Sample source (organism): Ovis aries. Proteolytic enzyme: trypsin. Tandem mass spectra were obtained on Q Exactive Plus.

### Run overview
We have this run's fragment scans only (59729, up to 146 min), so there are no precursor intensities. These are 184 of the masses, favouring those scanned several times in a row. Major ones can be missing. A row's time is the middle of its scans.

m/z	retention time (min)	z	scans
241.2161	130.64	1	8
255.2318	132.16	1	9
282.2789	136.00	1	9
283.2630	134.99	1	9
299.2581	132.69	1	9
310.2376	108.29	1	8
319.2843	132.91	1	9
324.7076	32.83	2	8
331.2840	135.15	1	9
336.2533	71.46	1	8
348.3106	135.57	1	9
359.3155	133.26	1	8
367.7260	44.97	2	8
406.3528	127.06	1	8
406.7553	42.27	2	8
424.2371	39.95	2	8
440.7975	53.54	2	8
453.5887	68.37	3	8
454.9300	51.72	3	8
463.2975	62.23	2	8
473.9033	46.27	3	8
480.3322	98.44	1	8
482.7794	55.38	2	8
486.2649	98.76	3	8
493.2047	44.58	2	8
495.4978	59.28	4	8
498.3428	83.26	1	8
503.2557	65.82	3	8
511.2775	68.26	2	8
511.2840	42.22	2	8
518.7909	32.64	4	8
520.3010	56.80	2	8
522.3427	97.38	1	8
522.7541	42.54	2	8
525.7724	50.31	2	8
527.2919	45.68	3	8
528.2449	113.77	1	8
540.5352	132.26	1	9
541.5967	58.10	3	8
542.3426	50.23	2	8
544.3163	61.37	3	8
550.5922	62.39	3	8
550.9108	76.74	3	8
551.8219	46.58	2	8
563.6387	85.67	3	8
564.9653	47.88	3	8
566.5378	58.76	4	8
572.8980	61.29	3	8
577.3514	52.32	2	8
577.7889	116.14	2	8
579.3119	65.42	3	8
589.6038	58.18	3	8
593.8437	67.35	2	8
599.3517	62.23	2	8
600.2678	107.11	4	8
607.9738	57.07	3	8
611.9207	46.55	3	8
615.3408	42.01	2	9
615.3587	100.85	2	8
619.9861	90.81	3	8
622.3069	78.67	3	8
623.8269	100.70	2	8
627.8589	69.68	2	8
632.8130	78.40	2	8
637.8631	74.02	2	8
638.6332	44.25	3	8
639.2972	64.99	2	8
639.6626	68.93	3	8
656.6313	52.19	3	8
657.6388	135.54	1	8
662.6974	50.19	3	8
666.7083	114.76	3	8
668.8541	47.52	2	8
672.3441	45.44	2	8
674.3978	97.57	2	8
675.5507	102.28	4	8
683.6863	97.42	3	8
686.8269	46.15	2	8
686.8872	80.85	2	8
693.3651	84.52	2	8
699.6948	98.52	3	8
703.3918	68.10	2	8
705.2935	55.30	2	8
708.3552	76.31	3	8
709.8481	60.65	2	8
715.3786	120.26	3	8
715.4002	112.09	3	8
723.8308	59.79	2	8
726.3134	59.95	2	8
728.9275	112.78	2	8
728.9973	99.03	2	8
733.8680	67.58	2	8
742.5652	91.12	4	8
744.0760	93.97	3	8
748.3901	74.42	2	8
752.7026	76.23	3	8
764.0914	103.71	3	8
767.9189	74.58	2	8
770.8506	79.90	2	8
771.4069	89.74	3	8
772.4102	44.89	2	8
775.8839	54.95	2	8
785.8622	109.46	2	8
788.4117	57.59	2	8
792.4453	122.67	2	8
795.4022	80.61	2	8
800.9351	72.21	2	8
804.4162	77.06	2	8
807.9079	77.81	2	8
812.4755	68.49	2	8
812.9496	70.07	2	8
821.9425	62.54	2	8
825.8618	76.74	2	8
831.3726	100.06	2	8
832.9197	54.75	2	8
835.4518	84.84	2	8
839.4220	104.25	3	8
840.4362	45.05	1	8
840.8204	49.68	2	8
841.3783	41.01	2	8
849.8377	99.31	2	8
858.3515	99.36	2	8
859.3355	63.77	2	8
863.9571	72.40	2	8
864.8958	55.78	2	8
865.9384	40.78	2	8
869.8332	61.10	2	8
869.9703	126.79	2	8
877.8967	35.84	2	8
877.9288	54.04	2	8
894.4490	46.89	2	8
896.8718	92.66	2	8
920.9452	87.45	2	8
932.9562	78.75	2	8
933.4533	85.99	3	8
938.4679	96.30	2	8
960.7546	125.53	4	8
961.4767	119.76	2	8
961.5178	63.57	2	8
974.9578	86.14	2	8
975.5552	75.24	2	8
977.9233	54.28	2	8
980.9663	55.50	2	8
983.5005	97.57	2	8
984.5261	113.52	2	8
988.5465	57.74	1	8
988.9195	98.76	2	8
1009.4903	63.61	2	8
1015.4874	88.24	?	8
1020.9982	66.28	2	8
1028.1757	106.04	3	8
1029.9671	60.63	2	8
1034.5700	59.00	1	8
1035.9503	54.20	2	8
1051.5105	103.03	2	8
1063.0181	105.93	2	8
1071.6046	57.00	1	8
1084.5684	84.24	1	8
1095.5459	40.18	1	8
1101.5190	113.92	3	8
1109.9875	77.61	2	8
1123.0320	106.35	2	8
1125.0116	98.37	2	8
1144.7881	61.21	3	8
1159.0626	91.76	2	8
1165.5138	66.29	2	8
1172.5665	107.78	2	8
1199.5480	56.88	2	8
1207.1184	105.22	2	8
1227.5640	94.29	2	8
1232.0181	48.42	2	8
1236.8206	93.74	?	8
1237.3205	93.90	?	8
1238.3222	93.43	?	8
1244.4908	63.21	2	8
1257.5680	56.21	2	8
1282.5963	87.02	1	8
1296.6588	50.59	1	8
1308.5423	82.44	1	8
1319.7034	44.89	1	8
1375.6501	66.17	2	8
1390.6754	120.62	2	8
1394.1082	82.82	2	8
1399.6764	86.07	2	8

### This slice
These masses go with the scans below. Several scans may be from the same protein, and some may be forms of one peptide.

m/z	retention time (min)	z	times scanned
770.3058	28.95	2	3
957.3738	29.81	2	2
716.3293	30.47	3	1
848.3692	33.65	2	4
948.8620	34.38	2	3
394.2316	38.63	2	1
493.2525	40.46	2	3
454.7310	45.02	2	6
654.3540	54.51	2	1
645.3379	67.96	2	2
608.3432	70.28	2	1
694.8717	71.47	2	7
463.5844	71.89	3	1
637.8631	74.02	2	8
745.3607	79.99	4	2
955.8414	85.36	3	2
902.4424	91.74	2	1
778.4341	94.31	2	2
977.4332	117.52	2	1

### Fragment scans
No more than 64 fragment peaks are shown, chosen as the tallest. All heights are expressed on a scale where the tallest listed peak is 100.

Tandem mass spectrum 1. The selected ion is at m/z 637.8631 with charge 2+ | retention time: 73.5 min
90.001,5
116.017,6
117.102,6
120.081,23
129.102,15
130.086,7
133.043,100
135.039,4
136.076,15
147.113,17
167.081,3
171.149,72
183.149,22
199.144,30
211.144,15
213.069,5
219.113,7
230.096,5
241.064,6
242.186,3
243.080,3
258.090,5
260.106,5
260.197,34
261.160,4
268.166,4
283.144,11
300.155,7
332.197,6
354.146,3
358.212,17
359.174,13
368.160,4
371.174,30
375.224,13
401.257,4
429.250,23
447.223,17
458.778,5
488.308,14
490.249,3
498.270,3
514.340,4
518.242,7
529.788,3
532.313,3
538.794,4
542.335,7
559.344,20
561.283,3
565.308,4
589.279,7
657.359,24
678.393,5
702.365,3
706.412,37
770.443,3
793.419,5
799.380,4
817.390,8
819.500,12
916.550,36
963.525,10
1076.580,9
Best match: unassigned
Part of the spectrum fits: FYGLDLYGGLR (2+), giving b3 368.16, y5 565.31, y6 678.39, y7 793.42, y9 963.53

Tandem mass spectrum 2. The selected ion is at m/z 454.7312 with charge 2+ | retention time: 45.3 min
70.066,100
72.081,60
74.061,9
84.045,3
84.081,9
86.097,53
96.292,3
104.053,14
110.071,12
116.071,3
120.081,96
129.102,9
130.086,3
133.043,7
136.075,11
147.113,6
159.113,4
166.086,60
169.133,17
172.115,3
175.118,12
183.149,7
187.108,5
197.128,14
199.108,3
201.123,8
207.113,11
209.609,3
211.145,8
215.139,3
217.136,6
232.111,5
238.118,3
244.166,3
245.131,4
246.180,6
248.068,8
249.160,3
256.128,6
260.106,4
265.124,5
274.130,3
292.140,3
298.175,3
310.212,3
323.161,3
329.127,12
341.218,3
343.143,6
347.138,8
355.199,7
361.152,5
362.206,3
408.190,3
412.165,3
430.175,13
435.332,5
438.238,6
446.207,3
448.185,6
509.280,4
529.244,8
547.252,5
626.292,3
Best match: VSC[Carbamidomethyl]VTPVF
Est. probability: 98%
Competing matches: nothing close
Peaks accounted for:
70.07 imm(P)
72.08 imm(V)
74.06 imm(T)
120.08 imm(F)
133.04 imm(C(cam))
159.11 a2
166.09 y1
169.13 int(PV-CO)
187.11 b2
197.13 int(PV)
199.11 int(TP)
201.12 int(VT)
232.11 int(C[Carbamidomethyl]V-CO)
248.07 int(SC[Carbamidomethyl])
260.11 int(C[Carbamidomethyl]V)
298.18 int(VTP)
329.13 b3-H2O
343.14 int(C[Carbamidomethyl]VT-H2O)
347.14 b3
361.15 int(C[Carbamidomethyl]VT)
362.21 y3
446.21 b4
448.19 int(SC[Carbamidomethyl]VT)
529.24 b5-H2O
547.25 b5
626.29 b6-H2O

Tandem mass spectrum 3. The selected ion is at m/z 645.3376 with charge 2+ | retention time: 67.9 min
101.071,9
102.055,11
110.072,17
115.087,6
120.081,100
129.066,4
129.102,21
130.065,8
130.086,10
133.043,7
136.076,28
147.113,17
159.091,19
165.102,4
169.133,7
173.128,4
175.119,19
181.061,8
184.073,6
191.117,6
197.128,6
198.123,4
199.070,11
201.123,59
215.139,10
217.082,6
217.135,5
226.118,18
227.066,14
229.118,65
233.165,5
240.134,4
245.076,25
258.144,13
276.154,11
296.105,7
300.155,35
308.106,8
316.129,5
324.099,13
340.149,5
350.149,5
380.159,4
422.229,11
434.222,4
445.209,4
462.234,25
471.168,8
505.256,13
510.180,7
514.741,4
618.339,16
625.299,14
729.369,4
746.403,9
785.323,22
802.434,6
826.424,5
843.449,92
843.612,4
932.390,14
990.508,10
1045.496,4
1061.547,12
Best match: DIAFPQLGLC[Carbamidomethyl]R
Est. probability: 99%
Competing matches: nothing close
Peaks accounted for:
101.07 imm(Q)
120.08 imm(F)
133.04 imm(C(cam))
175.12 y1
198.12 int(PQ-CO)
201.12 a2
226.12 int(PQ)
229.12 b2
300.16 b3
422.23 y7++
505.26 y4
618.34 y5
729.37 y6-NH3
746.40 y6
826.42 y7-NH3
843.45 y7
990.51 y8
1061.55 y9

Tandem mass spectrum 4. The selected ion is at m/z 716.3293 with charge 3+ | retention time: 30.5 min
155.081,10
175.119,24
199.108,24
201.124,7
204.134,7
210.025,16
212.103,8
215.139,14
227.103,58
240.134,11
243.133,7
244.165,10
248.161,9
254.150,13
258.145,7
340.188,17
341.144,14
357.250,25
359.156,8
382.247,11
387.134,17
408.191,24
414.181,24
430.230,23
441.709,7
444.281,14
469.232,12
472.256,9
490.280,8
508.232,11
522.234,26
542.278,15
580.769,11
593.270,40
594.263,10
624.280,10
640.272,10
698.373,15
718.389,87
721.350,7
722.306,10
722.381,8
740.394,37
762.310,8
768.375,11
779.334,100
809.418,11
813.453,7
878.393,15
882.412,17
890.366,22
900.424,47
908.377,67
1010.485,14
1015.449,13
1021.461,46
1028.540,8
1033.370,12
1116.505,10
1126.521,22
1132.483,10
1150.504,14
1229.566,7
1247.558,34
Best match: AGTEKPGVC[Carbamidomethyl]PELEGEANC[Carbamidomethyl]TK
Est. probability: 99%
Competing matches: nothing close
Peaks accounted for:
155.08 int(PG)
199.11 int(PE-CO)
212.10 b3-H2O
215.14 int(EL-CO)
227.10 int(PE)
240.13 int(EK-H2O)
243.13 int(EL)
248.16 y2
254.15 int(PGV)
258.15 int(EK)
340.19 int(PEL)
341.14 b4-H2O
359.16 b4
382.25 int(KPGV)
387.13 int(C[Carbamidomethyl]PE)
408.19 y3
414.18 int(PGVC[Carbamidomethyl])
441.71 b9-H2O++
469.23 int(PELE)
522.23 y4
593.27 y5
624.28 y11++
640.27 int(PGVC[Carbamidomethyl]PE)
722.38 b8-H2O
740.39 b8
762.31 y7-NH3
779.33 y7
882.41 b9-H2O
890.37 y8-H2O
900.42 b9
908.38 y8
1021.46 y9
1126.52 b11
1132.48 y10-H2O
1150.50 y10
1247.56 y11

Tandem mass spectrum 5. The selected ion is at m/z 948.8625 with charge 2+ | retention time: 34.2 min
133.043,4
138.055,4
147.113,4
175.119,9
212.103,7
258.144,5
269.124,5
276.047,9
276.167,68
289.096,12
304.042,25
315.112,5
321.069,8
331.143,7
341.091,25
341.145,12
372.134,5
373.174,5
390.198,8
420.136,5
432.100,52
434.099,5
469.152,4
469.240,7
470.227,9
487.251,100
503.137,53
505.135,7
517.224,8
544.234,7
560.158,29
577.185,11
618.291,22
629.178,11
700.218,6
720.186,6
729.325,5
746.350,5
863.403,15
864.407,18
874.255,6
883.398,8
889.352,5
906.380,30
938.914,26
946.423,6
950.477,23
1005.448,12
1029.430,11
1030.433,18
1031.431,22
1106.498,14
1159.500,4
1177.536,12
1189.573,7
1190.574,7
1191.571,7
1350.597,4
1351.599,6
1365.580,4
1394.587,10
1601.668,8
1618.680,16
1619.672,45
Best match: C[Pyro-carbamidomethyl]C[Carbamidomethyl]QAGC[Carbamidomethyl]ATVC[Carbamidomethyl]QMPNEK
Est. probability: 90%
Competing matches: nothing close
Peaks accounted for:
133.04 imm(C(cam))
147.11 y1
212.10 int(PN)
258.14 y2-H2O
276.05 a2
289.10 int(C[Carbamidomethyl]Q)
304.04 b2
341.15 int(PNE)
373.17 y3-NH3
390.20 y3
420.14 int(C[Carbamidomethyl]QM)
432.10 b3
469.24 y4-H2O
470.23 y4-NH3
487.25 y4
503.14 b4
560.16 b5
618.29 y5
720.19 b6
729.33 y6-NH3
746.35 y6
874.26 b8-H2O
889.35 y7-NH3
906.38 y7
1005.45 y8
1106.50 y9
1177.54 y10
1394.59 y12

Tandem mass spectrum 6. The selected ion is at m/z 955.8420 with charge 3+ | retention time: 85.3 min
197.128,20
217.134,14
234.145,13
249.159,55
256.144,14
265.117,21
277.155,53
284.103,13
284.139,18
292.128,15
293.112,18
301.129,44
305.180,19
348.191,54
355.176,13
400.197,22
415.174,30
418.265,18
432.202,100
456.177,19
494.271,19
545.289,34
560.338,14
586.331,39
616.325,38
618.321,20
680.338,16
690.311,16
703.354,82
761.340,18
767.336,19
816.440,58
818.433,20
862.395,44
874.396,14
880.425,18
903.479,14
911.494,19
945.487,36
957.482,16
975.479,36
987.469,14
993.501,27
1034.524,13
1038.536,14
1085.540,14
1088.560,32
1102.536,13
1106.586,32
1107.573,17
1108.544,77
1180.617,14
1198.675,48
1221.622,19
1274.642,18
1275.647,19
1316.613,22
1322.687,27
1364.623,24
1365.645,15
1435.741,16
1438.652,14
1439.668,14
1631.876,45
Best match: YLAVSETVQDKPVITIYELSAIPC[Carbamidomethyl]R
Est. probability: 99%
Competing matches: nothing close
Peaks accounted for:
197.13 int(PV)
249.16 a2
265.12 int(YE-CO)
277.16 b2
293.11 int(YE)
348.19 b3
415.17 y3-NH3
432.20 y3
545.29 y4
616.33 y5
703.35 y6
816.44 y7
945.49 y8
1108.54 y9
1221.62 y10
1322.69 y11
1435.74 y12
1631.88 y14

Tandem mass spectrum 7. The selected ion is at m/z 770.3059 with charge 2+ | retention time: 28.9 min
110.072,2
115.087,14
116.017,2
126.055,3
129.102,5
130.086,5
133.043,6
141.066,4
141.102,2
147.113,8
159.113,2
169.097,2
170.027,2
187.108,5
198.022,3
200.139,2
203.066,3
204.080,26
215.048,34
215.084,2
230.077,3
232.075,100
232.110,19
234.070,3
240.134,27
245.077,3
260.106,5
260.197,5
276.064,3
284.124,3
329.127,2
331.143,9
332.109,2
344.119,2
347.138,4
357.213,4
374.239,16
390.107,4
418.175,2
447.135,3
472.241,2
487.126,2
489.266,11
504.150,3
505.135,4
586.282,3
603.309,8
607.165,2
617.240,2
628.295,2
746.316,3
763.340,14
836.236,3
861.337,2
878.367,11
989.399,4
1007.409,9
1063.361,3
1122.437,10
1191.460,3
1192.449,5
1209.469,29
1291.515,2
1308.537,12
Best match: AC[Carbamidomethyl]VSDEDC[Carbamidomethyl]NDNLK
Est. probability: 99%
Competing matches: nothing close
Peaks accounted for:
129.10 y1-H2O
130.09 y1-NH3
133.04 imm(C(cam))
147.11 y1
159.11 int(VS-CO)
169.10 int(VS-H2O)
187.11 int(VS)
203.07 int(SD)
204.08 a2
230.08 int(ND)
232.08 b2
232.11 int(C[Carbamidomethyl]V-CO)
245.08 int(DE)
260.11 int(C[Carbamidomethyl]V)
260.20 y2
276.06 int(DC[Carbamidomethyl])
329.13 int(C[Carbamidomethyl]VS-H2O)
331.14 b3
332.11 int(SDE)
344.12 int(NDN)
347.14 int(C[Carbamidomethyl]VS)
357.21 y3-NH3
374.24 y3
390.11 int(DC[Carbamidomethyl]N)
418.18 b4
447.14 int(SDED)
472.24 y4-NH3
489.27 y4
504.15 int(C[Carbamidomethyl]NDN)
505.14 int(DC[Carbamidomethyl]ND)
586.28 y5-NH3
603.31 y5
746.32 y6-NH3
763.34 y6
861.34 y7-NH3
878.37 y7
989.40 y8-H2O
1007.41 y8
1122.44 y9
1191.46 y10-H2O
1192.45 y10-NH3
1209.47 y10
1291.52 y11-NH3
1308.54 y11

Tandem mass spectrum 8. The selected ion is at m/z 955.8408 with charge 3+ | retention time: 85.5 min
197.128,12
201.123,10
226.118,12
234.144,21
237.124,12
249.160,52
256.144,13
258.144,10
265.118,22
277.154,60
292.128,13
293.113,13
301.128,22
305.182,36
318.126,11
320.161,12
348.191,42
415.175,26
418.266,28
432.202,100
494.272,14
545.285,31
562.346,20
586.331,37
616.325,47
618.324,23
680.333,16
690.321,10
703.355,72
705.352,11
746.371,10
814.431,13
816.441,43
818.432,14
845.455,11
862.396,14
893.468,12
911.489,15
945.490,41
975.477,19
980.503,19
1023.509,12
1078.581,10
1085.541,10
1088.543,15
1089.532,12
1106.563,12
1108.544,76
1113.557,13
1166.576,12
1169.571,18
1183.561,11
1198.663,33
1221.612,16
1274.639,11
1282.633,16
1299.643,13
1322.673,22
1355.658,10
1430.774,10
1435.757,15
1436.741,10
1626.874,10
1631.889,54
The same precursor as scan 6 and at about the same time. Shared peaks include that scan's y5, y6, y7, y8, y9, y11, y12 and y14.
Best match: YLAVSETVQDKPVITIYELSAIPC[Carbamidomethyl]R
Est. probability: 99%
Competing matches: nothing close
Peaks accounted for:
197.13 int(PV)
201.12 int(TV)
249.16 a2
258.14 int(AVS)
265.12 int(YE-CO)
277.15 b2
293.11 int(YE)
318.13 y2-NH3
348.19 b3
415.18 y3-NH3
432.20 y3
545.29 y4
616.33 y5
703.36 y6
746.37 b7-H2O
814.43 b15-NH3++
816.44 y7
945.49 y8
1108.54 y9
1322.67 y11
1435.76 y12
1626.87 b15-H2O
1631.89 y14

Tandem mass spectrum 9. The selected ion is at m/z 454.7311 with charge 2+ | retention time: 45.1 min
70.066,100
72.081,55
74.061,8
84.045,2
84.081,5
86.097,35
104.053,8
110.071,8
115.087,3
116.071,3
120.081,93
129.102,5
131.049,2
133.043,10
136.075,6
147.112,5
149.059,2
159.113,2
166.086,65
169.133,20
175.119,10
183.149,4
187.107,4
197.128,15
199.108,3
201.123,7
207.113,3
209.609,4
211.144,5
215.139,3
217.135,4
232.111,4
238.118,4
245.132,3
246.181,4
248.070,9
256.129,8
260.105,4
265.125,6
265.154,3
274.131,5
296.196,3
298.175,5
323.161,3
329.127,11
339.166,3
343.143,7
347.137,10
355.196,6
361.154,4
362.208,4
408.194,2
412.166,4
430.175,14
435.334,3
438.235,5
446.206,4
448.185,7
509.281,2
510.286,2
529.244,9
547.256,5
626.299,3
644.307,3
The same precursor as scan 2 and at about the same time. Shared peaks include that scan's b2, b3, b4, b5, y1 and y3.
Best match: VSC[Carbamidomethyl]VTPVF
Est. probability: 99%
Competing matches: nothing close
Peaks accounted for:
70.07 imm(P)
72.08 imm(V)
74.06 imm(T)
120.08 imm(F)
133.04 imm(C(cam))
159.11 a2
166.09 y1
169.13 int(PV-CO)
187.11 b2
197.13 int(PV)
199.11 int(TP)
201.12 int(VT)
232.11 int(C[Carbamidomethyl]V-CO)
248.07 int(SC[Carbamidomethyl])
260.11 int(C[Carbamidomethyl]V)
265.15 y2
298.18 int(VTP)
329.13 b3-H2O
343.14 int(C[Carbamidomethyl]VT-H2O)
347.14 b3
361.15 int(C[Carbamidomethyl]VT)
362.21 y3
446.21 b4
448.19 int(SC[Carbamidomethyl]VT)
529.24 b5-H2O
547.26 b5
626.30 b6-H2O
644.31 b6

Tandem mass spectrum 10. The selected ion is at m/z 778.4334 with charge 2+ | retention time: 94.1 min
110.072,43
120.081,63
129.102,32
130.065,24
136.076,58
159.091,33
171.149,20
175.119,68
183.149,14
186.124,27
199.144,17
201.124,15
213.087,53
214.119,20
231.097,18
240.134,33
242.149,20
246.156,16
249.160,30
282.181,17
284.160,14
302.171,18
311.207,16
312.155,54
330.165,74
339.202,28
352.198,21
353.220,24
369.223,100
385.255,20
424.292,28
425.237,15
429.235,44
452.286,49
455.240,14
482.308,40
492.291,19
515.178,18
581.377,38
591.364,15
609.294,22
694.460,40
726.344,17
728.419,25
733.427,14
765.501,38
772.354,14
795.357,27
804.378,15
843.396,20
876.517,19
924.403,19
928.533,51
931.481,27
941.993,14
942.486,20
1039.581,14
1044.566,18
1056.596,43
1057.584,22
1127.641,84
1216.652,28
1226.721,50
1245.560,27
Best match: [Acetyl]-STVVAQSLHVFGLR
Est. probability: 99%
Competing matches: nothing close
Peaks accounted for:
110.07 imm(H)
120.08 imm(F)
175.12 y1
213.09 b2-H2O
231.10 b2
302.17 a3
312.16 b3-H2O
330.17 b3
429.24 b4
492.29 y4
591.36 y5
728.42 y6
928.53 y8
1056.60 y9
1127.64 y10

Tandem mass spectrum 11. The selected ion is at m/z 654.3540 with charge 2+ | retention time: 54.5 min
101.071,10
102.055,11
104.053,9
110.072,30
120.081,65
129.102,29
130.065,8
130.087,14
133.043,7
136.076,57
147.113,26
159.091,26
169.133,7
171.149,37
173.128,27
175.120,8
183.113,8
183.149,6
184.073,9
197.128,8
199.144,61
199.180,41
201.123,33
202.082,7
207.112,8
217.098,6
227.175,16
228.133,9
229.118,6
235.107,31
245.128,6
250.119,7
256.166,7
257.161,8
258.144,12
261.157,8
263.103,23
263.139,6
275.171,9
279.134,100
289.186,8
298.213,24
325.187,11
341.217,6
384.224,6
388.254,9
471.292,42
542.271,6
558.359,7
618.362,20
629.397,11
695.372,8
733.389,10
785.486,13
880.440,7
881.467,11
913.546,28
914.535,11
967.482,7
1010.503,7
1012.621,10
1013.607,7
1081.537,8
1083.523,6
Best match: ILNSFDFPVQK
Est. probability: 99%
Competing matches: nothing close
Peaks accounted for:
101.07 imm(Q)
120.08 imm(F)
129.10 y1-H2O
130.09 y1-NH3
147.11 y1
199.18 a2
227.18 b2
257.16 y2-H2O
258.14 y2-NH3
275.17 y2
325.19 int(PVQ)
341.22 b3
471.29 y4
618.36 y5
733.39 y6
967.48 y8
1081.54 y9

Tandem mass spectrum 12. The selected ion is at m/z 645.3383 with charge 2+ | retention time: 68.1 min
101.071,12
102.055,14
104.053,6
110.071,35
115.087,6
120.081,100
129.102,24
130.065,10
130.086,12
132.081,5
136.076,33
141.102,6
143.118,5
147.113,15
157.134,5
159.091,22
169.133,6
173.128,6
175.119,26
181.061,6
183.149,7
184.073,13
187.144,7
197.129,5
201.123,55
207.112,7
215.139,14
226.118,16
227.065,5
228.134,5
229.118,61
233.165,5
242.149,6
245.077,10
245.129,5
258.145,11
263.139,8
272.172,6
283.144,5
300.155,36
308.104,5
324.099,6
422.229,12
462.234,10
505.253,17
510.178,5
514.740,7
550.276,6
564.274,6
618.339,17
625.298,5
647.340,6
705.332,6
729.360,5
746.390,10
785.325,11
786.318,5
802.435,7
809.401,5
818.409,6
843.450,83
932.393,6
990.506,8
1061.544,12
Same precursor as scan 3 and at about the same time. Shared peaks include scan 3's y1, y4, y5, y6, y7, y7++, y8 and y9.
Best match: DIAFPQLGLC[Carbamidomethyl]R
Est. probability: 99%
Competing matches: nothing close
Peaks accounted for:
101.07 imm(Q)
120.08 imm(F)
175.12 y1
201.12 a2
226.12 int(PQ)
229.12 b2
242.15 int(QL)
245.13 int(FP)
300.16 b3
422.23 y7++
505.25 y4
618.34 y5
729.36 y6-NH3
746.39 y6
843.45 y7
990.51 y8
1061.54 y9

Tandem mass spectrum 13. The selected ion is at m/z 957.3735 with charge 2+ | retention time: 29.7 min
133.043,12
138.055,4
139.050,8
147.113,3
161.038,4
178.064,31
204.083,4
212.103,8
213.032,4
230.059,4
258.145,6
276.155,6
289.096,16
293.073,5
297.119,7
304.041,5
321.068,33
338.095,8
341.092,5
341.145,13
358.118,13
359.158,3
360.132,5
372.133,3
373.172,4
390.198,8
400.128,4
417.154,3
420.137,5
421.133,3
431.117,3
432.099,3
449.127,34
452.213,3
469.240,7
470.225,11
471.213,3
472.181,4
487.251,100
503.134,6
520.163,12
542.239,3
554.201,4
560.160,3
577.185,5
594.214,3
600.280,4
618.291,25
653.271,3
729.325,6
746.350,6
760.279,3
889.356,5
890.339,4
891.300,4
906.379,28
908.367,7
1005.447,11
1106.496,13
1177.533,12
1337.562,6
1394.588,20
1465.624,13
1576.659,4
Relative to scan 5, this peptide measures about 17.02 Da heavier. The peaks in common include scan 5's y4, y5, y6, y7, y8, y9, y10 and y12. Shifted by that mass: that scan's b2 to 321.07, b3 to 449.13, b4 to 520.16, b5 to 577.19.
Best match: C[Carbamidomethyl]C[Carbamidomethyl]QAGC[Carbamidomethyl]ATVC[Carbamidomethyl]QMPNEK
Est. probability: 99%
Competing matches: nothing close
Peaks accounted for:
133.04 a1
147.11 y1
212.10 int(PN)
258.15 y2-H2O
276.16 y2
289.10 int(C[Carbamidomethyl]Q)
293.07 a2
321.07 b2
341.15 int(PNE)
360.13 int(C[Carbamidomethyl]QA)
373.17 y3-NH3
390.20 y3
417.15 int(C[Carbamidomethyl]QAG)
420.14 int(C[Carbamidomethyl]QM)
421.13 a3
431.12 b3-H2O
432.10 b3-NH3
449.13 b3
469.24 y4-H2O
470.23 y4-NH3
487.25 y4
503.13 b4-NH3
520.16 b4
560.16 b5-NH3
577.19 b5
600.28 y5-H2O
618.29 y5
729.33 y6-NH3
746.35 y6
889.36 y7-NH3
906.38 y7
1005.45 y8
1106.50 y9
1177.53 y10
1337.56 y11
1394.59 y12
1465.62 y13
1576.66 y14-NH3

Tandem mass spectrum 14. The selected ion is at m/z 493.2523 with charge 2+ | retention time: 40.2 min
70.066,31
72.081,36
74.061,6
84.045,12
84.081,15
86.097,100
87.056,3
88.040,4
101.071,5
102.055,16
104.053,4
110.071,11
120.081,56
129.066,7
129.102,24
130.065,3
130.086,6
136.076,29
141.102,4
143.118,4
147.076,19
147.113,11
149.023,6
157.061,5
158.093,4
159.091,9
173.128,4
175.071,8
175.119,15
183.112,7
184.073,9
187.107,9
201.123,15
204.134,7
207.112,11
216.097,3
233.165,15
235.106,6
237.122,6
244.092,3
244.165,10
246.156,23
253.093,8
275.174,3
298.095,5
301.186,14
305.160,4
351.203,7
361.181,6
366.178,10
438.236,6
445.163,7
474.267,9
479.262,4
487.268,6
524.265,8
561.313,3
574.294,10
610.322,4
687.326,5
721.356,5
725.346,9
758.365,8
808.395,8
Best match: LFDATSFGK
Est. probability: 99%
Competing matches: nothing close
Peaks accounted for:
74.06 imm(T)
84.08 imm(K-NH3)
86.10 imm(L/I)
88.04 imm(D)
120.08 imm(F)
129.10 y1-H2O
130.09 y1-NH3
147.11 y1
187.11 y2-NH3
204.13 y2
233.17 a2
351.20 y3
438.24 y4
610.32 y6
725.35 y7

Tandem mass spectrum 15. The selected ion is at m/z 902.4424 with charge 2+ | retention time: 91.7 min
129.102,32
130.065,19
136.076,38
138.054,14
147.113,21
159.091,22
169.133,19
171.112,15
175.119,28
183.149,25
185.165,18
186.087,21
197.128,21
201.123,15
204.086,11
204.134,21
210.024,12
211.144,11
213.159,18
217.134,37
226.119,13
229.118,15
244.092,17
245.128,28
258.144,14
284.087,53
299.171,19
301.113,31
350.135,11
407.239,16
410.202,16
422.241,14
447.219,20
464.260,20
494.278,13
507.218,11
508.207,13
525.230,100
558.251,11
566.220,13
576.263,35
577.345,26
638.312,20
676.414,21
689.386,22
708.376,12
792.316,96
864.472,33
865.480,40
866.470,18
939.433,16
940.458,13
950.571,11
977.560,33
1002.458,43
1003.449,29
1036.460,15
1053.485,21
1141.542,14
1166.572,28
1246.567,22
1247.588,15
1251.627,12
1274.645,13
Best match: [Gln->pyro-Glu]-QLGQDLLNSYIENEGK
Est. probability: 99%
Competing matches: nothing close
Peaks accounted for:
129.10 y1-H2O
136.08 imm(Y)
147.11 y1
197.13 a2
204.13 y2
299.17 int(LGQ)
301.11 int(GQD)
410.20 b4
447.22 y4
507.22 b5-H2O
508.21 b5-NH3
525.23 b5
558.25 y5-H2O
576.26 y5
638.31 b6
939.43 y8
1036.46 y9-NH3
1053.49 y9
1166.57 y10

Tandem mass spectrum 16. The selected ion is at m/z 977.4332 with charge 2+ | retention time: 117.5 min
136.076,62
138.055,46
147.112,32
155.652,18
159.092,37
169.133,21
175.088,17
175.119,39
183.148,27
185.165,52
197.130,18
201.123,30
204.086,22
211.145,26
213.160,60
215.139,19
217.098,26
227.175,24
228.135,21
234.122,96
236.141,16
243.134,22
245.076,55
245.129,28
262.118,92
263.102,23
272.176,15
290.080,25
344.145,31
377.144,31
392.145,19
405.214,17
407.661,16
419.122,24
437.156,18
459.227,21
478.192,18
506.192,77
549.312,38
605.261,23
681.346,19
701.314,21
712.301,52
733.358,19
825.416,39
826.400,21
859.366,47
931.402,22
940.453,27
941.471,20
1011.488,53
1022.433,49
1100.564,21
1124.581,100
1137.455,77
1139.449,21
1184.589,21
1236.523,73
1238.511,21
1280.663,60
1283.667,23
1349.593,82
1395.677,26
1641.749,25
Best match: NFDEVLVDYFC[Carbamidomethyl]EEFK
Est. probability: 99%
Competing matches: nothing close
Peaks accounted for:
136.08 imm(Y)
147.11 y1
234.12 a2
262.12 b2
344.15 int(DEV)
377.14 b3
392.15 int(FDE)
405.21 y3-H2O
419.12 int(C[Carbamidomethyl]EE)
478.19 a4
506.19 b4
605.26 b5
701.31 b6-NH3
712.30 y5
859.37 y6
1022.43 y7
1137.46 y8
1236.52 y9
1349.59 y10

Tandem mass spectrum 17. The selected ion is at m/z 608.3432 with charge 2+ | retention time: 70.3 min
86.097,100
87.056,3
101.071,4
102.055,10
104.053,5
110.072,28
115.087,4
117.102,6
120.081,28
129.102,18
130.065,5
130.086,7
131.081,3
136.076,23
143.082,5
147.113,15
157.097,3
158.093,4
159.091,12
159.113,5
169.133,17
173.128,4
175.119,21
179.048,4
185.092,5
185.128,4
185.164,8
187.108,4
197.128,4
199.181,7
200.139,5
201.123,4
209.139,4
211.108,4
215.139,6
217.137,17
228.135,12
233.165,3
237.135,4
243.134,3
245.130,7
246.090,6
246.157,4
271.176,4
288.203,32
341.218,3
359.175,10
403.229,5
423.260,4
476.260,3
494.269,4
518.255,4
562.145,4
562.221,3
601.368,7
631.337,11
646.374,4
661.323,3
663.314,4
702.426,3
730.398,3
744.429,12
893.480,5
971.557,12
Best match: IMNLLIDDIR
Est. probability: 99%
Competing matches: nothing close
Peaks accounted for:
86.10 imm(L/I)
87.06 imm(N)
104.05 imm(M)
158.09 y1-NH3
175.12 y1
200.14 int(NL-CO)
217.14 a2
228.14 int(NL)
245.13 b2
246.09 int(MN)
271.18 y2-NH3
288.20 y2
341.22 int(NLL)
359.18 b3
403.23 y3
518.26 y4
631.34 y5
744.43 y6
971.56 y8

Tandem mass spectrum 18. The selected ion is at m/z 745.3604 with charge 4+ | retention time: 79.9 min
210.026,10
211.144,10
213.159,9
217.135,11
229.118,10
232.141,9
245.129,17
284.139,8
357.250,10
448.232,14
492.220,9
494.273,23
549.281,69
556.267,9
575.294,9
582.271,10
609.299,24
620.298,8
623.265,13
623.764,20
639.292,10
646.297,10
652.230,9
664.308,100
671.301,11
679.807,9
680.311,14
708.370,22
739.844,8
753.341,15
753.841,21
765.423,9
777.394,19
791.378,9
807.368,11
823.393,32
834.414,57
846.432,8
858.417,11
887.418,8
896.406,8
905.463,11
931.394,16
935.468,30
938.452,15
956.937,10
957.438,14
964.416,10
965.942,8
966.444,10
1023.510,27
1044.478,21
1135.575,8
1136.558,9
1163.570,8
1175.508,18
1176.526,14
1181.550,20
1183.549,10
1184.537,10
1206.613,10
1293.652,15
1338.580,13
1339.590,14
Best match: GEPAHFEYLMYPLHSASITGLDTC[Carbamidomethyl]IR
Est. probability: 99%
Competing matches: nothing close
Peaks accounted for:
211.14 int(PL)
229.12 int(LD)
448.23 y3
492.22 b5
549.28 y4
582.27 int(PAHFE)
639.29 b6
646.30 y5-H2O
664.31 y5
777.39 y6
834.41 y7
931.39 b8
935.47 y8
956.94 b17-H2O++
957.44 b17-H2O++ isotope
965.94 b17++
966.44 b17++ isotope
1044.48 b9
1135.58 y10
1175.51 b10
1206.61 y11
1293.65 y12
1338.58 b11
1339.59 b11 isotope

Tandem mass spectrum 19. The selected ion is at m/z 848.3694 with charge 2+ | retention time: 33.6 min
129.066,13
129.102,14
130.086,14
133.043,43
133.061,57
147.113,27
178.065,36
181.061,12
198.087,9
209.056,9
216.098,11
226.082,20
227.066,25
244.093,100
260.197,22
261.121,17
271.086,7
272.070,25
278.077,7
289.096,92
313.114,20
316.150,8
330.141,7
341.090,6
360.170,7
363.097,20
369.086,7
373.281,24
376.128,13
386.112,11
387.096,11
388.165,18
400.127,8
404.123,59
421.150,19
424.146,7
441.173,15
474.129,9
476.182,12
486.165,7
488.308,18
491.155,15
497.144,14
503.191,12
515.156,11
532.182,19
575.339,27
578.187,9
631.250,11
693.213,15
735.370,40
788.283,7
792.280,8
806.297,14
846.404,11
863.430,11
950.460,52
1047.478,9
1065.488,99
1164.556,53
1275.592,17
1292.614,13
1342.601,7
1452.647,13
Best match: DQC[Carbamidomethyl]QVDSQC[Carbamidomethyl]SDLLK
Est. probability: 99%
Competing matches: nothing close
Peaks accounted for:
129.10 y1-H2O
130.09 y1-NH3
133.04 imm(C(cam))
147.11 y1
216.10 a2
226.08 b2-H2O
227.07 b2-NH3
244.09 b2
260.20 y2
289.10 int(QC[Carbamidomethyl])
316.15 int(SDL)
363.10 int(C[Carbamidomethyl]SD)
373.28 y3
376.13 a3
386.11 b3-H2O
387.10 b3-NH3
388.17 int(C[Carbamidomethyl]QV)
404.12 b3
476.18 int(C[Carbamidomethyl]SDL)
488.31 y4
491.16 int(DSQC[Carbamidomethyl])
503.19 int(C[Carbamidomethyl]QVD)
515.16 b4-NH3
532.18 b4
575.34 y5
631.25 b5
735.37 y6
846.40 y7-NH3
863.43 y7
950.46 y8
1047.48 y9-H2O
1065.49 y9
1164.56 y10
1275.59 y11-NH3
1292.61 y11
1452.65 y12

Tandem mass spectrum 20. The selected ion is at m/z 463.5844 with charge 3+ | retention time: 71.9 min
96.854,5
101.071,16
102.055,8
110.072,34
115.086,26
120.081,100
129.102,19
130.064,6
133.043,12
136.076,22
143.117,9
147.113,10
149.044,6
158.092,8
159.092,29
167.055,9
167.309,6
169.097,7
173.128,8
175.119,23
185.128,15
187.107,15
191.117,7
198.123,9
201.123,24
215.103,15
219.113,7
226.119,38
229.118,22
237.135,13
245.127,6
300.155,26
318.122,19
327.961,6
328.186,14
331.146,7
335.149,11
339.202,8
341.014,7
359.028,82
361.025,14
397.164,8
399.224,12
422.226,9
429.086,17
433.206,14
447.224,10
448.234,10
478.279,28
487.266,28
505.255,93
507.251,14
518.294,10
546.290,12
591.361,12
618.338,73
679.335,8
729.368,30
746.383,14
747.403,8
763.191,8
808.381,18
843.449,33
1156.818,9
Against scan 12, the neutral mass is about 99.07 Da heavier. The peaks in common include scan 12's y1, y4, y5, y7 and y7++. Moved by the same mass: that scan's b2 to 328.19 (b3 here), b3 to 399.22 (b4 here).
Best match: VDIAFPQLGLC[Carbamidomethyl]R
Est. probability: 99%
Competing matches: nothing close
Peaks accounted for:
101.07 imm(Q)
120.08 imm(F)
133.04 imm(C(cam))
158.09 y1-NH3
175.12 y1
185.13 int(IA)
187.11 a2
191.12 int(AF-CO)
198.12 int(PQ-CO)
201.12 int(DI-CO)
215.10 b2
219.11 int(AF)
226.12 int(PQ)
229.12 int(DI)
245.13 int(FP)
300.16 int(DIA)
318.12 y2-NH3
328.19 b3
335.15 y2
339.20 int(PQL)
399.22 b4
422.23 y7++
447.22 int(DIAF)
448.23 y3
505.26 y4
518.29 a5
546.29 b5
618.34 y5
729.37 y6-NH3
843.45 y7

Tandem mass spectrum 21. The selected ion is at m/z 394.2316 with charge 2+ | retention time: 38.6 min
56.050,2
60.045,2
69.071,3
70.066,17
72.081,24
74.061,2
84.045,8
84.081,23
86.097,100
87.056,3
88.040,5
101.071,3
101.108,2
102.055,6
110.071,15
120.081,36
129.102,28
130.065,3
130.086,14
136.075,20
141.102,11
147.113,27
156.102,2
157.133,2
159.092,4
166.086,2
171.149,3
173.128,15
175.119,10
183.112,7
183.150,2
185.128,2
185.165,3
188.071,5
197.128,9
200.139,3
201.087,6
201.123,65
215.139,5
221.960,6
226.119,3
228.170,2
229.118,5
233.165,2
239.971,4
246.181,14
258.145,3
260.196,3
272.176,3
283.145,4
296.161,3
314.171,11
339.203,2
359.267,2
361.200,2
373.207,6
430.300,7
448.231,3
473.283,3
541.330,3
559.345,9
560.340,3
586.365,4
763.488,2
Best match: DLEALVK
Est. probability: 98%
Competing matches: nothing close
Peaks accounted for:
72.08 imm(V)
84.05 imm(E-H2O)
84.08 imm(K-NH3)
86.10 imm(L/I)
88.04 a1
101.11 imm(K)
102.06 imm(E)
129.10 y1-H2O
130.09 y1-NH3
147.11 y1
157.13 int(AL-CO)
185.13 int(AL)
201.09 int(EA)
201.12 a2
228.17 y2-H2O
229.12 b2
246.18 y2
296.16 int(LEA-H2O)
314.17 int(LEA)
359.27 y3
430.30 y4
541.33 y5-H2O
559.35 y5

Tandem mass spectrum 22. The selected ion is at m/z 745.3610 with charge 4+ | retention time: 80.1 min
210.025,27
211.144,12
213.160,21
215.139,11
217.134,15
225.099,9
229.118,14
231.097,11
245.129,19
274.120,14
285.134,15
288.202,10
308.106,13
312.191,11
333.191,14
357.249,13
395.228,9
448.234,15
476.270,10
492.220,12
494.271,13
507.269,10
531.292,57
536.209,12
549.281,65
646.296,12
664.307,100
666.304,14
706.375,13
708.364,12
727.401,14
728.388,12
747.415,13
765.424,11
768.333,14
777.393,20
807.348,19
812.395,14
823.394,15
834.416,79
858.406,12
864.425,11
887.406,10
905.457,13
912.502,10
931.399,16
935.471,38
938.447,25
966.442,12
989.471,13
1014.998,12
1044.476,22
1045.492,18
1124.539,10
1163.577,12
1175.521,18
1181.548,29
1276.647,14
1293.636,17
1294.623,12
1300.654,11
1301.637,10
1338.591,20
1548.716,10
Same precursor as scan 18 and at about the same time. The peaks in common include that scan's b11, y3, y4, y5, y6, y7, y8 and y12.
Best match: GEPAHFEYLMYPLHSASITGLDTC[Carbamidomethyl]IR
Est. probability: 99%
Competing matches: nothing close
Peaks accounted for:
211.14 int(PL)
215.14 int(IT)
225.10 int(HS)
229.12 int(LD)
274.12 int(C[Carbamidomethyl]I)
285.13 int(HF)
288.20 y2
448.23 y3
492.22 b5
549.28 y4
646.30 y5-H2O
664.31 y5
768.33 b7
777.39 y6
834.42 y7
931.40 b8
935.47 y8
1044.48 b9
1175.52 b10
1293.64 y12
1338.59 b11
1548.72 b13

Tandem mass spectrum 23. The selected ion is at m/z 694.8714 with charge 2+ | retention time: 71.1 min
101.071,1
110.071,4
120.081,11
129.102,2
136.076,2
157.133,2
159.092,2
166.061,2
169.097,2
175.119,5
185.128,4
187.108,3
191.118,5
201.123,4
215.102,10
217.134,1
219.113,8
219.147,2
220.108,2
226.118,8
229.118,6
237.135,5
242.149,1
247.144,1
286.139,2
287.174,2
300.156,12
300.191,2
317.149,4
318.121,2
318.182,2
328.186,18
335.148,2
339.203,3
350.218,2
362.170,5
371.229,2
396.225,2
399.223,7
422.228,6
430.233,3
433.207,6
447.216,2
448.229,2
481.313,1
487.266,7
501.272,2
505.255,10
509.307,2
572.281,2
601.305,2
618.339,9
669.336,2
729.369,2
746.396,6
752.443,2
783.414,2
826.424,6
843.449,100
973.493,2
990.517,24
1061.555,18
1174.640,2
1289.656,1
Same neutral mass as scan 20, at another charge. Recurring here: scan 20's b4, y1, y2, y3, y4, y5, y7 and y7++.
Best match: VDIAFPQLGLC[Carbamidomethyl]R
Est. probability: 99%
Competing matches: nothing close
Peaks accounted for:
101.07 imm(Q)
120.08 imm(F)
157.13 int(IA-CO)
175.12 y1
185.13 int(IA)
187.11 a2
191.12 int(AF-CO)
201.12 int(DI-CO)
215.10 b2
219.11 int(AF)
226.12 int(PQ)
229.12 int(DI)
242.15 int(QL)
300.16 int(DIA)
300.19 a3
318.12 y2-NH3
328.19 b3
335.15 y2
339.20 int(PQL)
371.23 a4
396.23 int(PQLG)
399.22 b4
422.23 y7++
448.23 y3
505.26 y4
509.31 int(PQLGL)
618.34 y5
669.34 int(PQLGLC[Carbamidomethyl])
729.37 y6-NH3
746.40 y6
826.42 y7-NH3
843.45 y7
973.49 y8-NH3
990.52 y8
1061.56 y9
1174.64 y10
1289.66 y11

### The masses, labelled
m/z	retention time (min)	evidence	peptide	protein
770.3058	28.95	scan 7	AC[Carbamidomethyl]VSDEDC[Carbamidomethyl]NDNLK	WFDC2
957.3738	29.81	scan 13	C[Carbamidomethyl]C[Carbamidomethyl]QAGC[Carbamidomethyl]ATVC[Carbamidomethyl]QMPNEK	WFDC2
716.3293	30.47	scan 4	AGTEKPGVC[Carbamidomethyl]PELEGEANC[Carbamidomethyl]TK	WFDC2
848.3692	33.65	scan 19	DQC[Carbamidomethyl]QVDSQC[Carbamidomethyl]SDLLK	WFDC2
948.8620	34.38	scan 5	C[Pyro-carbamidomethyl]C[Carbamidomethyl]QAGC[Carbamidomethyl]ATVC[Carbamidomethyl]QMPNEK	WFDC2
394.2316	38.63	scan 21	DLEALVK	Cilia- and flagella-associated protein 57 (A0A836APF6)
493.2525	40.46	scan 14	LFDATSFGK	Heat shock 70 kDa protein 4L (A0A835ZZF9)
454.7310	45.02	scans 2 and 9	VSC[Carbamidomethyl]VTPVF	WFDC2
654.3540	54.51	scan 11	ILNSFDFPVQK	Cilia- and flagella-associated protein 57 (A0A836APF6)
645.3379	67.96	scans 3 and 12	DIAFPQLGLC[Carbamidomethyl]R	WFDC2
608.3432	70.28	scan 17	IMNLLIDDIR	Cilia- and flagella-associated protein 57 (A0A836APF6)
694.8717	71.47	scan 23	VDIAFPQLGLC[Carbamidomethyl]R	WFDC2
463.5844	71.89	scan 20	VDIAFPQLGLC[Carbamidomethyl]R	WFDC2
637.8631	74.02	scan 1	unassigned	-
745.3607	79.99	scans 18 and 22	GEPAHFEYLMYPLHSASITGLDTC[Carbamidomethyl]IR	Cilia- and flagella-associated protein 57 (A0A836APF6)
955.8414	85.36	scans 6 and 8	YLAVSETVQDKPVITIYELSAIPC[Carbamidomethyl]R	Cilia- and flagella-associated protein 57 (A0A836APF6)
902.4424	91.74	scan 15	[Gln->pyro-Glu]-QLGQDLLNSYIENEGK	Heat shock 70 kDa protein 4L (A0A835ZZF9)
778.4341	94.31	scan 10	[Acetyl]-STVVAQSLHVFGLR	Cilia- and flagella-associated protein 57 (A0A836APF6)
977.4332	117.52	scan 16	NFDEVLVDYFC[Carbamidomethyl]EEFK	Heat shock 70 kDa protein 4L (A0A835ZZF9)

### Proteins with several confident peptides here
- Scans 2, 3, 4, 5, 7, 9, 12, 13, 19, 20 and 23: 7 peptides of WAP four-disulfide core domain 2 (WFDC2, A0AC11BT84). These scans cover residues 73-121, 128-153 and 162-169 of its 169 residues.
- Scans 6, 8, 10, 11, 17, 18, 21 and 22: 6 peptides of Cilia- and flagella-associated protein 57 (JEQ12_000227, A0A836APF6). These scans cover residues 2-15, 71-95, 99-109, 375-400, 455-464 and 1045-1051 of its 1443 residues.
- Scans 14, 15 and 16: 3 peptides of Heat shock 70 kDa protein 4L (JEQ12_007143, A0A835ZZF9). These scans cover residues 918-926, 1394-1408 and 1751-1766 of its 1999 residues.